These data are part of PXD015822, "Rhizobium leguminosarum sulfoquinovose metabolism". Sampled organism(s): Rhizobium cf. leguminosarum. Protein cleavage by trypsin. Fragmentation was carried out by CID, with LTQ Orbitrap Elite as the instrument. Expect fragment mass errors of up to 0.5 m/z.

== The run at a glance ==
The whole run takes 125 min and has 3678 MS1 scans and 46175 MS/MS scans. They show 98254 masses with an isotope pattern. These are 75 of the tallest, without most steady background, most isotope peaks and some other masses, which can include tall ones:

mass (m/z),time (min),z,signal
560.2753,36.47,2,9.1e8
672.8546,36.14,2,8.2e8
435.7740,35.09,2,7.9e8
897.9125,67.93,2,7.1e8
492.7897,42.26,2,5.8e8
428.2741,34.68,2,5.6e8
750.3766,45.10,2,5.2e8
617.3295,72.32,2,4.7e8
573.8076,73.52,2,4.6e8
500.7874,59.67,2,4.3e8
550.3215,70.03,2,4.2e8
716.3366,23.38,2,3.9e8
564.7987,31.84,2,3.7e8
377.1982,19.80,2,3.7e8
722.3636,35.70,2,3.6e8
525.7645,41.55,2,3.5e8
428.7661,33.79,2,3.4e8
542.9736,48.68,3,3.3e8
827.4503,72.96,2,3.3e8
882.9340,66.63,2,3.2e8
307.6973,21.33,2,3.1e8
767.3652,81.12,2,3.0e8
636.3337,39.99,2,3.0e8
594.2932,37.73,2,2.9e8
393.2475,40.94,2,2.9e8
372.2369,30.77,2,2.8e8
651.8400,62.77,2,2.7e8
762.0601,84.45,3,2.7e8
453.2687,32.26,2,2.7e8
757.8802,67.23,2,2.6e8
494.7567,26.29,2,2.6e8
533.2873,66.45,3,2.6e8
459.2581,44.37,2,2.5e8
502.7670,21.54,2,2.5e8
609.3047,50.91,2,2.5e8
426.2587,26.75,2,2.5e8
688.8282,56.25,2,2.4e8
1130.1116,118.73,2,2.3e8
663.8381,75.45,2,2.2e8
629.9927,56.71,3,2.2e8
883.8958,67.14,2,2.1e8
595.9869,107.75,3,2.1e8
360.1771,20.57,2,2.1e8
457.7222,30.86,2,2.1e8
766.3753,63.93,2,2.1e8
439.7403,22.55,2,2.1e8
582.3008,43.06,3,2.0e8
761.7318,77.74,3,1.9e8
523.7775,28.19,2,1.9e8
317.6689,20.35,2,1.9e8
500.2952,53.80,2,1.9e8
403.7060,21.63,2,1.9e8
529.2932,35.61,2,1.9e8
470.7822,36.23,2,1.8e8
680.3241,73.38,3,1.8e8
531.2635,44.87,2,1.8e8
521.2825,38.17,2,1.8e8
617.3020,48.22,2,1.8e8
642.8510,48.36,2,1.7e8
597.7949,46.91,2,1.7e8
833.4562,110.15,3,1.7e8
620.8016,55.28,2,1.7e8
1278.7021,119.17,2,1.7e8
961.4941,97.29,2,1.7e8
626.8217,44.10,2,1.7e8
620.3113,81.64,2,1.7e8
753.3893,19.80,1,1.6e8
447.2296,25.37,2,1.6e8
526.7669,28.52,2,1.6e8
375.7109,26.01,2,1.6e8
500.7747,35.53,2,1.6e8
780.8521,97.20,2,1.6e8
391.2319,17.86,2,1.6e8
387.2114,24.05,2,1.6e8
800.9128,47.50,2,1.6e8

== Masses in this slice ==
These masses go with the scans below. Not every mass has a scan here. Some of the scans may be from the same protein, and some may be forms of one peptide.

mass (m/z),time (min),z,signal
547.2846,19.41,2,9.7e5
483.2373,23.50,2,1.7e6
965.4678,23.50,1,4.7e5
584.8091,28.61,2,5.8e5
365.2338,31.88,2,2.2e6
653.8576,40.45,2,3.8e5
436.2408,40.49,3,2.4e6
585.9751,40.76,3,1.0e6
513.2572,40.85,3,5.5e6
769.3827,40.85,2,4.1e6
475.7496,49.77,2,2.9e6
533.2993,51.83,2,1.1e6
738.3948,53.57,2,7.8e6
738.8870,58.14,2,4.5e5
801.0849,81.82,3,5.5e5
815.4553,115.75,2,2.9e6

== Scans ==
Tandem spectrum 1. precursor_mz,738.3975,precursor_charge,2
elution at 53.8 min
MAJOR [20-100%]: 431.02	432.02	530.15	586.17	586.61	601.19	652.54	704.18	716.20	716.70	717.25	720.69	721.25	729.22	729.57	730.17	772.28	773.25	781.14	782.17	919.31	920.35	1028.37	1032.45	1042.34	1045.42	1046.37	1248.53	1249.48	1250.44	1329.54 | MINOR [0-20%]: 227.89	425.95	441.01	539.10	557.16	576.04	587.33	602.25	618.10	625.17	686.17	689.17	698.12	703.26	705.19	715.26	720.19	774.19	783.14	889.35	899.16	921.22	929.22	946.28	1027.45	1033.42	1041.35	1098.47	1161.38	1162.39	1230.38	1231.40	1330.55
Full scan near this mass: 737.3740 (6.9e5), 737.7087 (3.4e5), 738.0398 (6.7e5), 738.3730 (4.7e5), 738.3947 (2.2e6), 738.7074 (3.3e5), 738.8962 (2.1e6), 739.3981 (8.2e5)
Annotation:
| m/z | ion |
|---|---|
| 431.02 | y4 |
| 530.15 | y5 |
| 601.19 | y6 |
| 715.26 | y7 |
| 772.28 | y8 |
| 919.31 | y9 |
| 1032.45 | y10 |
| 1161.38 | y11 |
| 1248.53 | y12 |
| 557.16 | b5 |
| 704.18 | b6 |
| 946.28 | b9 |
| 1045.42 | b10 |
| 1230.38 | b12 |
| 1329.54 | b13 |
| 539.10 | b5-H2O |
| 686.17 | b6-H2O |
| 929.22 | b9-NH3 |
| 1027.45 | b10-H2O |
| 1028.37 | b10-NH3 |
| 729.22 | prec-H2O++ |
| 432.02 | y4 iso1 |
| 602.25 | y6 iso1 |
| 705.19 | b6 iso1 |
| 773.25 | y8 iso1 |
| 1033.42 | y10 iso1 |
| 1162.39 | y11 iso1 |
| 1231.40 | b12 iso1 |
| 1249.48 | y12 iso1 |
| 1330.55 | b13 iso1 |
ID: VQSELFGNAVGQVK
Posterior probability: 99%
Competing matches: -

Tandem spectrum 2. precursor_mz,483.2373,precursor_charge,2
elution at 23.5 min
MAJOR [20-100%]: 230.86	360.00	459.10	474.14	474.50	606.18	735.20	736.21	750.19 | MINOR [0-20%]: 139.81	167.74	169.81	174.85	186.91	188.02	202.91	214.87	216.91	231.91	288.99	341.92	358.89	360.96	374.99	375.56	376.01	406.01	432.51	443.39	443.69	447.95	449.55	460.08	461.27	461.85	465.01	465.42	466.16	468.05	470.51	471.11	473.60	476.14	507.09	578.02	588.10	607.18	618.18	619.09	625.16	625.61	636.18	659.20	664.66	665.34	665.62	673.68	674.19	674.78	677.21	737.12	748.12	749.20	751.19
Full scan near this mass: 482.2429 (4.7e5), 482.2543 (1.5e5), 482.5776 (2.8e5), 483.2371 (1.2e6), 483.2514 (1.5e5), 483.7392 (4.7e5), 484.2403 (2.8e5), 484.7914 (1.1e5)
Annotation:
| m/z | ion |
|---|---|
| 288.99 | y2 |
| 459.10 | y4 |
| 606.18 | y5 |
| 735.20 | y6 |
| 230.86 | b2 |
| 507.09 | b4 |
| 677.21 | b6 |
| 588.10 | b5-H2O |
| 659.20 | b6-H2O |
| 202.91 | a2 |
| 360.00 | b3 or y3 |
| 474.14 | prec-H2O++ |
| 460.08 | y4 iso1 |
| 607.18 | y5 iso1 |
| 736.21 | y6 iso1 |
ID: TEEFVANR
Posterior probability: 99%
Competing matches: -

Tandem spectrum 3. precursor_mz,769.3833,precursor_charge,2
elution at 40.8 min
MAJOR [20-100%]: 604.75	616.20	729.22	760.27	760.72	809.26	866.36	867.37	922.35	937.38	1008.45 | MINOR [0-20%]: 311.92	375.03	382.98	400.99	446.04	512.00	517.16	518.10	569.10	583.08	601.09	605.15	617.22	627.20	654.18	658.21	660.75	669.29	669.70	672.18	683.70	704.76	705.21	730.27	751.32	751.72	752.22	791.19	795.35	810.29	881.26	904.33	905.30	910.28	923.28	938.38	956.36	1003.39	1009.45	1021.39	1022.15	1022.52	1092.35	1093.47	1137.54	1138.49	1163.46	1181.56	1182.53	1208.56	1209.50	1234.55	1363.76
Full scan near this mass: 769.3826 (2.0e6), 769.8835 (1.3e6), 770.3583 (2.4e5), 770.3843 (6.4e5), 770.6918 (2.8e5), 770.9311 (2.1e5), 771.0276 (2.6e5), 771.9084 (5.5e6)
Annotation:
| m/z | ion |
|---|---|
| 375.03 | y3 |
| 446.04 | y4 |
| 517.16 | y5 |
| 616.20 | y6 |
| 729.22 | y7 |
| 866.36 | y8 |
| 937.38 | y9 |
| 1008.45 | y10 |
| 1137.54 | y11 |
| 1208.56 | y12 |
| 604.75 | y12++ |
| 669.70 | y13++ |
| 704.76 | y14++ |
| 400.99 | b4 |
| 601.09 | b6 |
| 672.18 | b7 |
| 809.26 | b8 |
| 922.35 | b9 |
| 1021.39 | b10 |
| 1092.35 | b11 |
| 1163.46 | b12 |
| 1234.55 | b13 |
| 311.92 | b3-H2O |
| 382.98 | b4-H2O |
| 512.00 | b5-H2O |
| 583.08 | b6-H2O |
| 654.18 | b7-H2O |
| 791.19 | b8-H2O |
| 904.33 | b9-H2O |
| 1003.39 | b10-H2O |
| 760.27 | prec-H2O++ |
| 518.10 | y5 iso1 |
| 617.22 | y6 iso1 |
| 730.27 | y7 iso1 |
| 810.29 | b8 iso1 |
| 867.37 | y8 iso1 |
| 923.28 | b9 iso1 |
| 938.38 | y9 iso1 |
| 1009.45 | y10 iso1 |
| 1093.47 | b11 iso1 |
| 1138.49 | y11 iso1 |
ID: EAEAEAAHIVAAAER
Posterior probability: 99%
Competing matches: -

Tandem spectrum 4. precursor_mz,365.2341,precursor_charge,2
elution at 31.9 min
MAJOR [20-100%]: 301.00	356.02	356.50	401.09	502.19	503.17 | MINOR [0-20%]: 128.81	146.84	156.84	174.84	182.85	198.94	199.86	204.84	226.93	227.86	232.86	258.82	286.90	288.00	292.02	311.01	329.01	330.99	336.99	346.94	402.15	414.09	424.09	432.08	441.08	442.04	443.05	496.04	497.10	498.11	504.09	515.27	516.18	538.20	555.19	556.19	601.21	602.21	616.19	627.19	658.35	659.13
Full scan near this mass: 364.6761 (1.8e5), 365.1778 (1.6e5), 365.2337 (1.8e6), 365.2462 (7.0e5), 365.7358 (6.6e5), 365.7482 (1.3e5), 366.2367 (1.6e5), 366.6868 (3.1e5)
Annotation:
| m/z | ion |
|---|---|
| 174.84 | y1 |
| 288.00 | y2 |
| 401.09 | y3 |
| 502.19 | y4 |
| 601.21 | y5 |
| 301.00 | y5++ |
| 658.35 | y6 |
| 128.81 | b2 |
| 227.86 | b3 |
| 329.01 | b4 |
| 442.04 | b5 |
| 555.19 | b6 |
| 156.84 | y1-H2O |
| 311.01 | b4-H2O |
| 424.09 | b5-H2O |
| 356.02 | prec-H2O++ |
| 402.15 | y3 iso1 |
| 443.05 | b5 iso1 |
| 503.17 | y4 iso1 |
| 556.19 | b6 iso1 |
| 602.21 | y5 iso1 |
ID: AGVTLIR
Posterior probability: 99%
Competing matches: -

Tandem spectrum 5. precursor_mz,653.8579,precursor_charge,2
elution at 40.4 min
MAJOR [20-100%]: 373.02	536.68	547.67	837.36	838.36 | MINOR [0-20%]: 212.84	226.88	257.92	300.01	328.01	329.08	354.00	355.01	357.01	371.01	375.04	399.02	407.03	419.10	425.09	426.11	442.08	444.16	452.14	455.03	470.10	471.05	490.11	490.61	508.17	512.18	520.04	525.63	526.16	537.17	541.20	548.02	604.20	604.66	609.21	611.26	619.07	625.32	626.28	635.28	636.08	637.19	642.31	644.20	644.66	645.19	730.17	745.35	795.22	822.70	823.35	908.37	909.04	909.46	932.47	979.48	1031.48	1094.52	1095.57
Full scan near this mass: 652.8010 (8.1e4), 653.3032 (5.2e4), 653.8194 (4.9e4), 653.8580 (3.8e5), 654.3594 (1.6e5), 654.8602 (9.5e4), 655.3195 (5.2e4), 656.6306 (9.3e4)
Annotation:
| m/z | ion |
|---|---|
| 375.04 | y3 |
| 512.18 | y4 |
| 625.32 | y5 |
| 837.36 | y7 |
| 419.10 | y7++ |
| 908.37 | y8 |
| 979.48 | y9 |
| 1094.52 | y10 |
| 547.67 | y10++ |
| 604.20 | y11++ |
| 328.01 | b3 |
| 470.10 | b5 |
| 932.47 | b9 |
| 1031.48 | b10 |
| 452.14 | b5-H2O |
| 300.01 | a3 |
| 442.08 | a5 |
| 644.66 | prec-H2O++ |
| 471.05 | b5 iso1 |
| 838.36 | y7 iso1 |
| 1095.57 | y10 iso1 |
ID: VLDAAPDLHVTR
Posterior probability: 99%
Competing matches: -

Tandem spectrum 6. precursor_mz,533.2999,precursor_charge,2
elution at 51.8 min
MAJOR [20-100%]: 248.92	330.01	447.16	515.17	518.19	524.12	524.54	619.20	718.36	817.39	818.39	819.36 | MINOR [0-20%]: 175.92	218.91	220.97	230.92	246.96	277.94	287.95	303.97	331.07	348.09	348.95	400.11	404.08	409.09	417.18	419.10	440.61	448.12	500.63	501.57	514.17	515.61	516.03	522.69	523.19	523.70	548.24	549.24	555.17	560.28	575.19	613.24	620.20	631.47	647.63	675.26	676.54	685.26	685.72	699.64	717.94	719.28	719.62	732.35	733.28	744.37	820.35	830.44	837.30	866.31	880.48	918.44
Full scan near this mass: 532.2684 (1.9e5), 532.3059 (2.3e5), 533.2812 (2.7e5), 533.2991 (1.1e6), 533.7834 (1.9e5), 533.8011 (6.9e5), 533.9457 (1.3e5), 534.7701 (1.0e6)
Annotation:
| m/z | ion |
|---|---|
| 303.97 | y2 |
| 417.18 | y3 |
| 518.19 | y4 |
| 619.20 | y5 |
| 718.36 | y6 |
| 817.39 | y7 |
| 918.44 | y8 |
| 248.92 | b2 |
| 348.09 | b3 |
| 447.16 | b4 |
| 548.24 | b5 |
| 330.01 | b3-H2O |
| 744.37 | b7-H2O |
| 220.97 | a2 |
| 524.12 | prec-H2O++ |
| 448.12 | b4 iso1 |
| 620.20 | y5 iso1 |
| 719.28 | y6 iso1 |
| 818.39 | y7 iso1 |
ID: FTVVTTLER
Posterior probability: 99%
Competing matches: -

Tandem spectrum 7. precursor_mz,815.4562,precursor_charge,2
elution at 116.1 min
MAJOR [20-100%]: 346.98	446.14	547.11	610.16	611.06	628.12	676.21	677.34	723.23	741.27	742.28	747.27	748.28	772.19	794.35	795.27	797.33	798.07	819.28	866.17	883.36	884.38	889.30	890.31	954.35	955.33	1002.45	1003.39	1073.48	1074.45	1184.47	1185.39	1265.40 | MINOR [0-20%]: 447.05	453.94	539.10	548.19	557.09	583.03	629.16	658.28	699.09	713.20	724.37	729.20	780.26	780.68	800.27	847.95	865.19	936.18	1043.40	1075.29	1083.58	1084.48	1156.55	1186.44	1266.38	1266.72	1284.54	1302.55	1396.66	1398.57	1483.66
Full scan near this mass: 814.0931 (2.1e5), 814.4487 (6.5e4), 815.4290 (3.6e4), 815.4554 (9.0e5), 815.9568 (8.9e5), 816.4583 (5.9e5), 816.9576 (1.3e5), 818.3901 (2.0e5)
Annotation:
| m/z | ion |
|---|---|
| 346.98 | y3 |
| 446.14 | y4 |
| 547.11 | y5 |
| 676.21 | y6 |
| 747.27 | y7 |
| 889.30 | y9 |
| 1002.45 | y10 |
| 1073.48 | y11 |
| 557.09 | b6 |
| 628.12 | b7 |
| 741.27 | b8 |
| 883.36 | b10 |
| 954.35 | b11 |
| 1184.47 | b13 |
| 1396.66 | b15 |
| 1483.66 | b16 |
| 658.28 | y6-H2O |
| 800.27 | y8-H2O |
| 1284.54 | y13-NH3 |
| 539.10 | b6-H2O |
| 610.16 | b7-H2O |
| 723.23 | b8-H2O |
| 794.35 | b9-H2O |
| 447.05 | y4 iso1 |
| 548.19 | y5 iso1 |
| 629.16 | b7 iso1 |
| 677.34 | y6 iso1 |
| 742.28 | b8 iso1 |
| 884.38 | b10 iso1 |
| 890.31 | y9 iso1 |
| 955.33 | b11 iso1 |
ID: SAAVDLAIAAAETVLSK
Posterior probability: 99%
Competing matches: -

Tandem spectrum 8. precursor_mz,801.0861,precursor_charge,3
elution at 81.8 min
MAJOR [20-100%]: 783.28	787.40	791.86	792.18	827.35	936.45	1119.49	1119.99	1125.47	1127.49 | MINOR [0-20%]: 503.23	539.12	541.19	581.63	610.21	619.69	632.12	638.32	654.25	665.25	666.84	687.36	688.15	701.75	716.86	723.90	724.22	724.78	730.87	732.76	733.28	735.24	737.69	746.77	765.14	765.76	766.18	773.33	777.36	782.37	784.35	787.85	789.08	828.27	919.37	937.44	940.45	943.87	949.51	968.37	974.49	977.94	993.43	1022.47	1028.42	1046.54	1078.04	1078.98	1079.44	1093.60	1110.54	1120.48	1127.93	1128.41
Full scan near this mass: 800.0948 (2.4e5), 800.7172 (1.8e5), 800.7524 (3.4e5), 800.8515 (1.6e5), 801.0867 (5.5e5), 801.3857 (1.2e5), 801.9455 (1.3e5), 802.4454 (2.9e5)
Annotation:
| m/z | ion |
|---|---|
| 503.23 | y5 |
| 993.43 | y17++ |
| 782.37 | y20+++ |
| 777.36 | b7 |
| 1119.49 | b20-H2O++ or b20-NH3++ |
ID: GWDGLTFEKEHIIESRGVVTK
Posterior probability: 65%
Competing matches: -

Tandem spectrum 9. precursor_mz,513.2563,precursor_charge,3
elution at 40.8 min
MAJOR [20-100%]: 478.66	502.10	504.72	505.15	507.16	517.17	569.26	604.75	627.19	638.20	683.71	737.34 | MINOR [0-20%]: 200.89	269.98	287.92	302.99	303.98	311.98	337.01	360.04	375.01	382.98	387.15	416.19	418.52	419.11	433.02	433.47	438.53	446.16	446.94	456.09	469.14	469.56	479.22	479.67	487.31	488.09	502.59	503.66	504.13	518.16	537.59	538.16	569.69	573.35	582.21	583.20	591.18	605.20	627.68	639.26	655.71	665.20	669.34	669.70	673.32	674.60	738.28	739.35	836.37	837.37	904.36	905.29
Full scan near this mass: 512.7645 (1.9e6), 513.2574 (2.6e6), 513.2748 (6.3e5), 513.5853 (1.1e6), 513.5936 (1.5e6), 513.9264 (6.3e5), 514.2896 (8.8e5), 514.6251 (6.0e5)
The same neutral mass as scan 3, in a different charge state and at about the same time. Recurring here: scan 3's y3, y4, y5, y12++ and y13++.
Annotation:
| m/z | ion |
|---|---|
| 375.01 | y3 |
| 446.16 | y4 |
| 517.17 | y5 |
| 469.14 | y9++ |
| 504.72 | y10++ |
| 569.26 | y11++ |
| 604.75 | y12++ |
| 669.34 | y13++ |
| 582.21 | b12++ |
| 673.32 | b14-H2O++ |
| 518.16 | y5 iso1 |
ID: EAEAEAAHIVAAAER
Posterior probability: 99%
Competing matches: -

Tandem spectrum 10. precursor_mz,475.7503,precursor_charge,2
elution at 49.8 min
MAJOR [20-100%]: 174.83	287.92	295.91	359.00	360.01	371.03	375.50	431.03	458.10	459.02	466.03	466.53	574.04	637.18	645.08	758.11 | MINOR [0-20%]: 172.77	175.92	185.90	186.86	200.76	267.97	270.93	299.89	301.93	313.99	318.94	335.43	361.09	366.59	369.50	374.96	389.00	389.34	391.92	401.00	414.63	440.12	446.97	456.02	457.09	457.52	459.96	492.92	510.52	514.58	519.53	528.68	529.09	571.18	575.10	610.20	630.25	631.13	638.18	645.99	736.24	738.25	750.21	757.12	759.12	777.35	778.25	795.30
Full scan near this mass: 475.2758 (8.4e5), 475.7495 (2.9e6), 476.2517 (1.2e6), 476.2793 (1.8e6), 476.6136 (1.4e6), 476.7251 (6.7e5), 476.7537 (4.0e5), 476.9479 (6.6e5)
Annotation:
| m/z | ion |
|---|---|
| 174.83 | y1 |
| 287.92 | y2 |
| 359.00 | y3 |
| 637.18 | y5 |
| 318.94 | y5++ |
| 750.21 | y6 |
| 375.50 | y6++ |
| 313.99 | b3 |
| 270.93 | y2-NH3 |
| 456.02 | y4-H2O |
| 457.09 | y4-NH3 |
| 295.91 | b3-H2O |
| 459.02 | b4-H2O |
| 574.04 | b5-H2O |
| 645.08 | b6-H2O |
| 758.11 | b7-H2O |
| 466.53 | prec-H2O++ |
| 360.01 | y3 iso1 |
| 459.96 | b4-H2O iso1 |
| 575.10 | b5-H2O iso1 |
| 638.18 | y5 iso1 |
| 645.99 | b6-H2O iso1 |
| 759.12 | b7-H2O iso1 |
ID: EALYDALR
Posterior probability: 55%
Competing matches: -

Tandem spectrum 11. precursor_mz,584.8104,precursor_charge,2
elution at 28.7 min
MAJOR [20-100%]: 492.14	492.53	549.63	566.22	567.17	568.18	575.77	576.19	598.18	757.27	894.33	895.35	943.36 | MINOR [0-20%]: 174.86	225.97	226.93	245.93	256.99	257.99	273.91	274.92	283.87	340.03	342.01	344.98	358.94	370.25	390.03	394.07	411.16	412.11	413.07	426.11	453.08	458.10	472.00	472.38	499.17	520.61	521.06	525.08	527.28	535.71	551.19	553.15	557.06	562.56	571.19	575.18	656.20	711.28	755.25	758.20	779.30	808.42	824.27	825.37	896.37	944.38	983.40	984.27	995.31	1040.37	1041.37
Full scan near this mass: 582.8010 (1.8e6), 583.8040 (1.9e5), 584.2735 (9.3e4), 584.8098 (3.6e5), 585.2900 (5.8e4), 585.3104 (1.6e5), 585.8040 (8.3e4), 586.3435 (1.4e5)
Annotation:
| m/z | ion |
|---|---|
| 274.92 | y2 |
| 390.03 | y3 |
| 527.28 | y4 |
| 598.18 | y5 |
| 711.28 | y6 |
| 824.27 | y7 |
| 895.35 | y8 |
| 273.91 | b2 |
| 344.98 | b3 |
| 458.10 | b4 |
| 571.19 | b5 |
| 779.30 | b7 |
| 894.33 | b8 |
| 257.99 | y2-NH3 |
| 553.15 | b5-H2O |
| 245.93 | a2 |
| 575.77 | prec-H2O++ |
| 825.37 | y7 iso1 |
| 896.37 | y8 iso1 |
ID: C[Carbamidomethyl]LALIAHDQK
Posterior probability: 99%
Competing matches: -

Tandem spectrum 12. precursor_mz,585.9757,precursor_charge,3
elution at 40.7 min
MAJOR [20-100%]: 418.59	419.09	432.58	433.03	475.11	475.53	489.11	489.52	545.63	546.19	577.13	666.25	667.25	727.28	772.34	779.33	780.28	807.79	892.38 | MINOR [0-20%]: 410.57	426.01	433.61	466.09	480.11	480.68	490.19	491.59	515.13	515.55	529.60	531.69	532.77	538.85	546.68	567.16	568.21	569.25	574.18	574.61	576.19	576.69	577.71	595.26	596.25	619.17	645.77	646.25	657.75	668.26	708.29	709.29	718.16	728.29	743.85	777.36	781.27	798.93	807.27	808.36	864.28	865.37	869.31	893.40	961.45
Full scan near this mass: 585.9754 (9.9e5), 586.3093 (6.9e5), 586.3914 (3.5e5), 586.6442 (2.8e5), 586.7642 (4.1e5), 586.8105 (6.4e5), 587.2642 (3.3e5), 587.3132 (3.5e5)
Annotation:
| m/z | ion |
|---|---|
| 466.09 | y3 |
| 595.26 | y4 |
| 666.25 | y5 |
| 779.33 | y6 |
| 892.38 | y7 |
| 515.13 | y8++ |
| 743.85 | y12++ |
| 864.28 | b7 |
| 432.58 | b7++ |
| 489.11 | b8++ |
| 545.63 | b9++ |
| 645.77 | b11++ |
| 727.28 | b6 or b12++ |
| 596.25 | y4 iso1 |
| 667.25 | y5 iso1 |
| 780.28 | y6 iso1 |
| 865.37 | b7 iso1 |
| 893.40 | y7 iso1 |
ID: LREEAQHLLAEYQR
Posterior probability: 99%
Competing matches: -

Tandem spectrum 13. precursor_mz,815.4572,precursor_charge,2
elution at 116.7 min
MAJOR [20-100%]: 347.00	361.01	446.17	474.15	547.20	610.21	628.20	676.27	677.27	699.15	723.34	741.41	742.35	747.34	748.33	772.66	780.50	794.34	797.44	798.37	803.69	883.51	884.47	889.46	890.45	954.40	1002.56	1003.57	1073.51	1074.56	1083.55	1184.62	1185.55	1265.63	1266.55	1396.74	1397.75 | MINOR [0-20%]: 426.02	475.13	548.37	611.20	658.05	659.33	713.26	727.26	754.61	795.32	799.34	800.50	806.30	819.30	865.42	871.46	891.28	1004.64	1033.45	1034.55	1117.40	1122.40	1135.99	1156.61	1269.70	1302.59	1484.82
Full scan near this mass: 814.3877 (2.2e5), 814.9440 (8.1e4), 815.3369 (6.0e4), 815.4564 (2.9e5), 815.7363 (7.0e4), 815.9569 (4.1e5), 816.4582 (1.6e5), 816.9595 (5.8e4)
Same precursor as scan 7. The peaks in common include that scan's y3, y4, y5, y6, y7, y9, y10 and y11.
Annotation:
| m/z | ion |
|---|---|
| 347.00 | y3 |
| 446.17 | y4 |
| 547.20 | y5 |
| 676.27 | y6 |
| 747.34 | y7 |
| 889.46 | y9 |
| 1002.56 | y10 |
| 1073.51 | y11 |
| 628.20 | b7 |
| 741.41 | b8 |
| 883.51 | b10 |
| 954.40 | b11 |
| 1083.55 | b12 |
| 1184.62 | b13 |
| 1396.74 | b15 |
| 659.33 | y6-NH3 |
| 871.46 | y9-H2O |
| 426.02 | b5-H2O |
| 610.21 | b7-H2O |
| 723.34 | b8-H2O |
| 794.34 | b9-H2O |
| 865.42 | b10-H2O |
| 1265.63 | b14-H2O |
| 806.30 | prec-H2O++ |
| 548.37 | y5 iso1 |
| 611.20 | b7-H2O iso1 |
| 677.27 | y6 iso1 |
| 742.35 | b8 iso1 |
| 748.33 | y7 iso1 |
| 795.32 | b9-H2O iso1 |
| 884.47 | b10 iso1 |
| 890.45 | y9 iso1 |
| 1003.57 | y10 iso1 |
| 1074.56 | y11 iso1 |
| 1185.55 | b13 iso1 |
| 1266.55 | b14-H2O iso1 |
| 1397.75 | b15 iso1 |
ID: SAAVDLAIAAAETVLSK
Posterior probability: 99%
Competing matches: -

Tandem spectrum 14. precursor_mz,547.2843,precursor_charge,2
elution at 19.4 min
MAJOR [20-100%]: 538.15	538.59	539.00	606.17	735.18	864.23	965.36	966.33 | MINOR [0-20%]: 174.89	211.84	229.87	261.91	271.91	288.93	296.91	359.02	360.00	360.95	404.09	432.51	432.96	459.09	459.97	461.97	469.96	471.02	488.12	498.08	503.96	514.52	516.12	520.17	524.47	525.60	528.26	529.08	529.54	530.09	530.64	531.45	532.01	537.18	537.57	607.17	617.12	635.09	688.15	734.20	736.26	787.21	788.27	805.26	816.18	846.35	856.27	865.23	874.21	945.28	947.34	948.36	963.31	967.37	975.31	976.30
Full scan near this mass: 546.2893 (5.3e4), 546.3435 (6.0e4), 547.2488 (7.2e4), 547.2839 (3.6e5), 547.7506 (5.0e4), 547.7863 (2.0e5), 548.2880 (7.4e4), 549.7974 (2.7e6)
Compared with scan 2, this peptide measures about 128.09 Da heavier. The peaks in common include that scan's y2, y4, y5 and y6. Moved by the same mass: scan 2's b2 to 359.02 (b3 here), b4 to 635.09 (b5 here), b6 to 805.26 (b7 here).
Annotation:
| m/z | ion |
|---|---|
| 174.89 | y1 |
| 288.93 | y2 |
| 360.00 | y3 |
| 459.09 | y4 |
| 606.17 | y5 |
| 735.18 | y6 |
| 864.23 | y7 |
| 432.51 | y7++ |
| 965.36 | y8 |
| 359.02 | b3 |
| 488.12 | b4 |
| 635.09 | b5 |
| 734.20 | b6 |
| 805.26 | b7 |
| 846.35 | y7-H2O |
| 947.34 | y8-H2O |
| 471.02 | b4-NH3 |
| 617.12 | b5-H2O |
| 787.21 | b7-H2O |
| 538.59 | prec-H2O++ |
| 360.95 | y3 iso1 |
| 459.97 | y4 iso1 |
| 736.26 | y6 iso1 |
| 865.23 | y7 iso1 |
| 966.33 | y8 iso1 |
ID: KTEEFVANR
Posterior probability: 99%
Competing matches: -

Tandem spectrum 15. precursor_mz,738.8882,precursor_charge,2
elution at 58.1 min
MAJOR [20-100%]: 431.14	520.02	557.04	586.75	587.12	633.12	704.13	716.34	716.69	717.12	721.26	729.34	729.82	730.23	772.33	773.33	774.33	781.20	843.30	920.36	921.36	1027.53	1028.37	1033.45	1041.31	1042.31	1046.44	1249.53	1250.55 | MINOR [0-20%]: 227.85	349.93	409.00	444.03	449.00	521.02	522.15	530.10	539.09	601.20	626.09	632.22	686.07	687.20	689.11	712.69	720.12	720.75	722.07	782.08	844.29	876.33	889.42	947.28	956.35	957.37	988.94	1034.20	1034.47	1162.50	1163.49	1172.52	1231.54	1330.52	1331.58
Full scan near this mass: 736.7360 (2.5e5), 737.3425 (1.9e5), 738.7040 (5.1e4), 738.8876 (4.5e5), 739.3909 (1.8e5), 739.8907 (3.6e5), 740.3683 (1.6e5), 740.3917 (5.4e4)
Compared with scan 1, the neutral mass is about 0.98 Da heavier. The peaks in common include that scan's b5, b6, y4, y5 and y6.
Annotation:
| m/z | ion |
|---|---|
| 431.14 | y4 |
| 530.10 | y5 |
| 601.20 | y6 |
| 716.34 | y7 |
| 773.33 | y8 |
| 920.36 | y9 |
| 1033.45 | y10 |
| 1162.50 | y11 |
| 1249.53 | y12 |
| 444.03 | b4 |
| 557.04 | b5 |
| 704.13 | b6 |
| 876.33 | b8 |
| 947.28 | b9 |
| 1046.44 | b10 |
| 1231.54 | b12 |
| 1330.52 | b13 |
| 539.09 | b5-H2O |
| 1028.37 | b10-H2O |
| 729.82 | prec-H2O++ |
| 774.33 | y8 iso1 |
| 921.36 | y9 iso1 |
| 1250.55 | y12 iso1 |
| 1331.58 | b13 iso1 |
ID: VQSELFGN[Deamidated]AVGQVK
Posterior probability: 99%
Competing matches: -

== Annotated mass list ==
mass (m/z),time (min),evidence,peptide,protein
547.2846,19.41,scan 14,KTEEFVANR,atpF1
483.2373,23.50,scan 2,TEEFVANR,atpF1
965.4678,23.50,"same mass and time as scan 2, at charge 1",TEEFVANR,atpF1
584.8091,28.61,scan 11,C[Carbamidomethyl]LALIAHDQK,mgsA
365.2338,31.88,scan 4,AGVTLIR,Folate-binding protein (A0A444HUL5)
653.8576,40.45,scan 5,VLDAAPDLHVTR,mgsA
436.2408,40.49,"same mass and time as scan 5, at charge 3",VLDAAPDLHVTR,mgsA
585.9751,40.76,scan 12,LREEAQHLLAEYQR,atpF1
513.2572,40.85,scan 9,EAEAEAAHIVAAAER,atpF1
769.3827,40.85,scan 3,EAEAEAAHIVAAAER,atpF1
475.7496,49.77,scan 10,EALYDALR (uncertain),"Folate-binding protein (A0A444HUL5), if the peptide is right"
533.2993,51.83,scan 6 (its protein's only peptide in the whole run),FTVVTTLER,Hydantoin racemase (A0A179BJ17) (rests on one peptide)
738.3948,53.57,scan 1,VQSELFGNAVGQVK,atpF1
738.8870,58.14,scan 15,VQSELFGN[Deamidated]AVGQVK,atpF1
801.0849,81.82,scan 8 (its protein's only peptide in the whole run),GWDGLTFEKEHIIESRGVVTK (uncertain),"MmgE/PrpD family protein (A0A7K3VG28), if the peptide is right (rests on one peptide)"
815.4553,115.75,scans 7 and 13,SAAVDLAIAAAETVLSK,a variant or close relative of atpF1

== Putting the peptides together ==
- Scans 1, 2, 3, 7, 9, 12, 13, 14 and 15: 6 peptides of ATP synthase subunit b 1 (atpF1, B5ZS19, Rhizobium leguminosarum) or of its close relatives.
- Scans 5 and 11: 2 peptides of Methylglyoxal synthase (mgsA, A0A179BSD0, Rhizobium leguminosarum). These scans cover residues 6-15 and 45-56 of its 126 residues.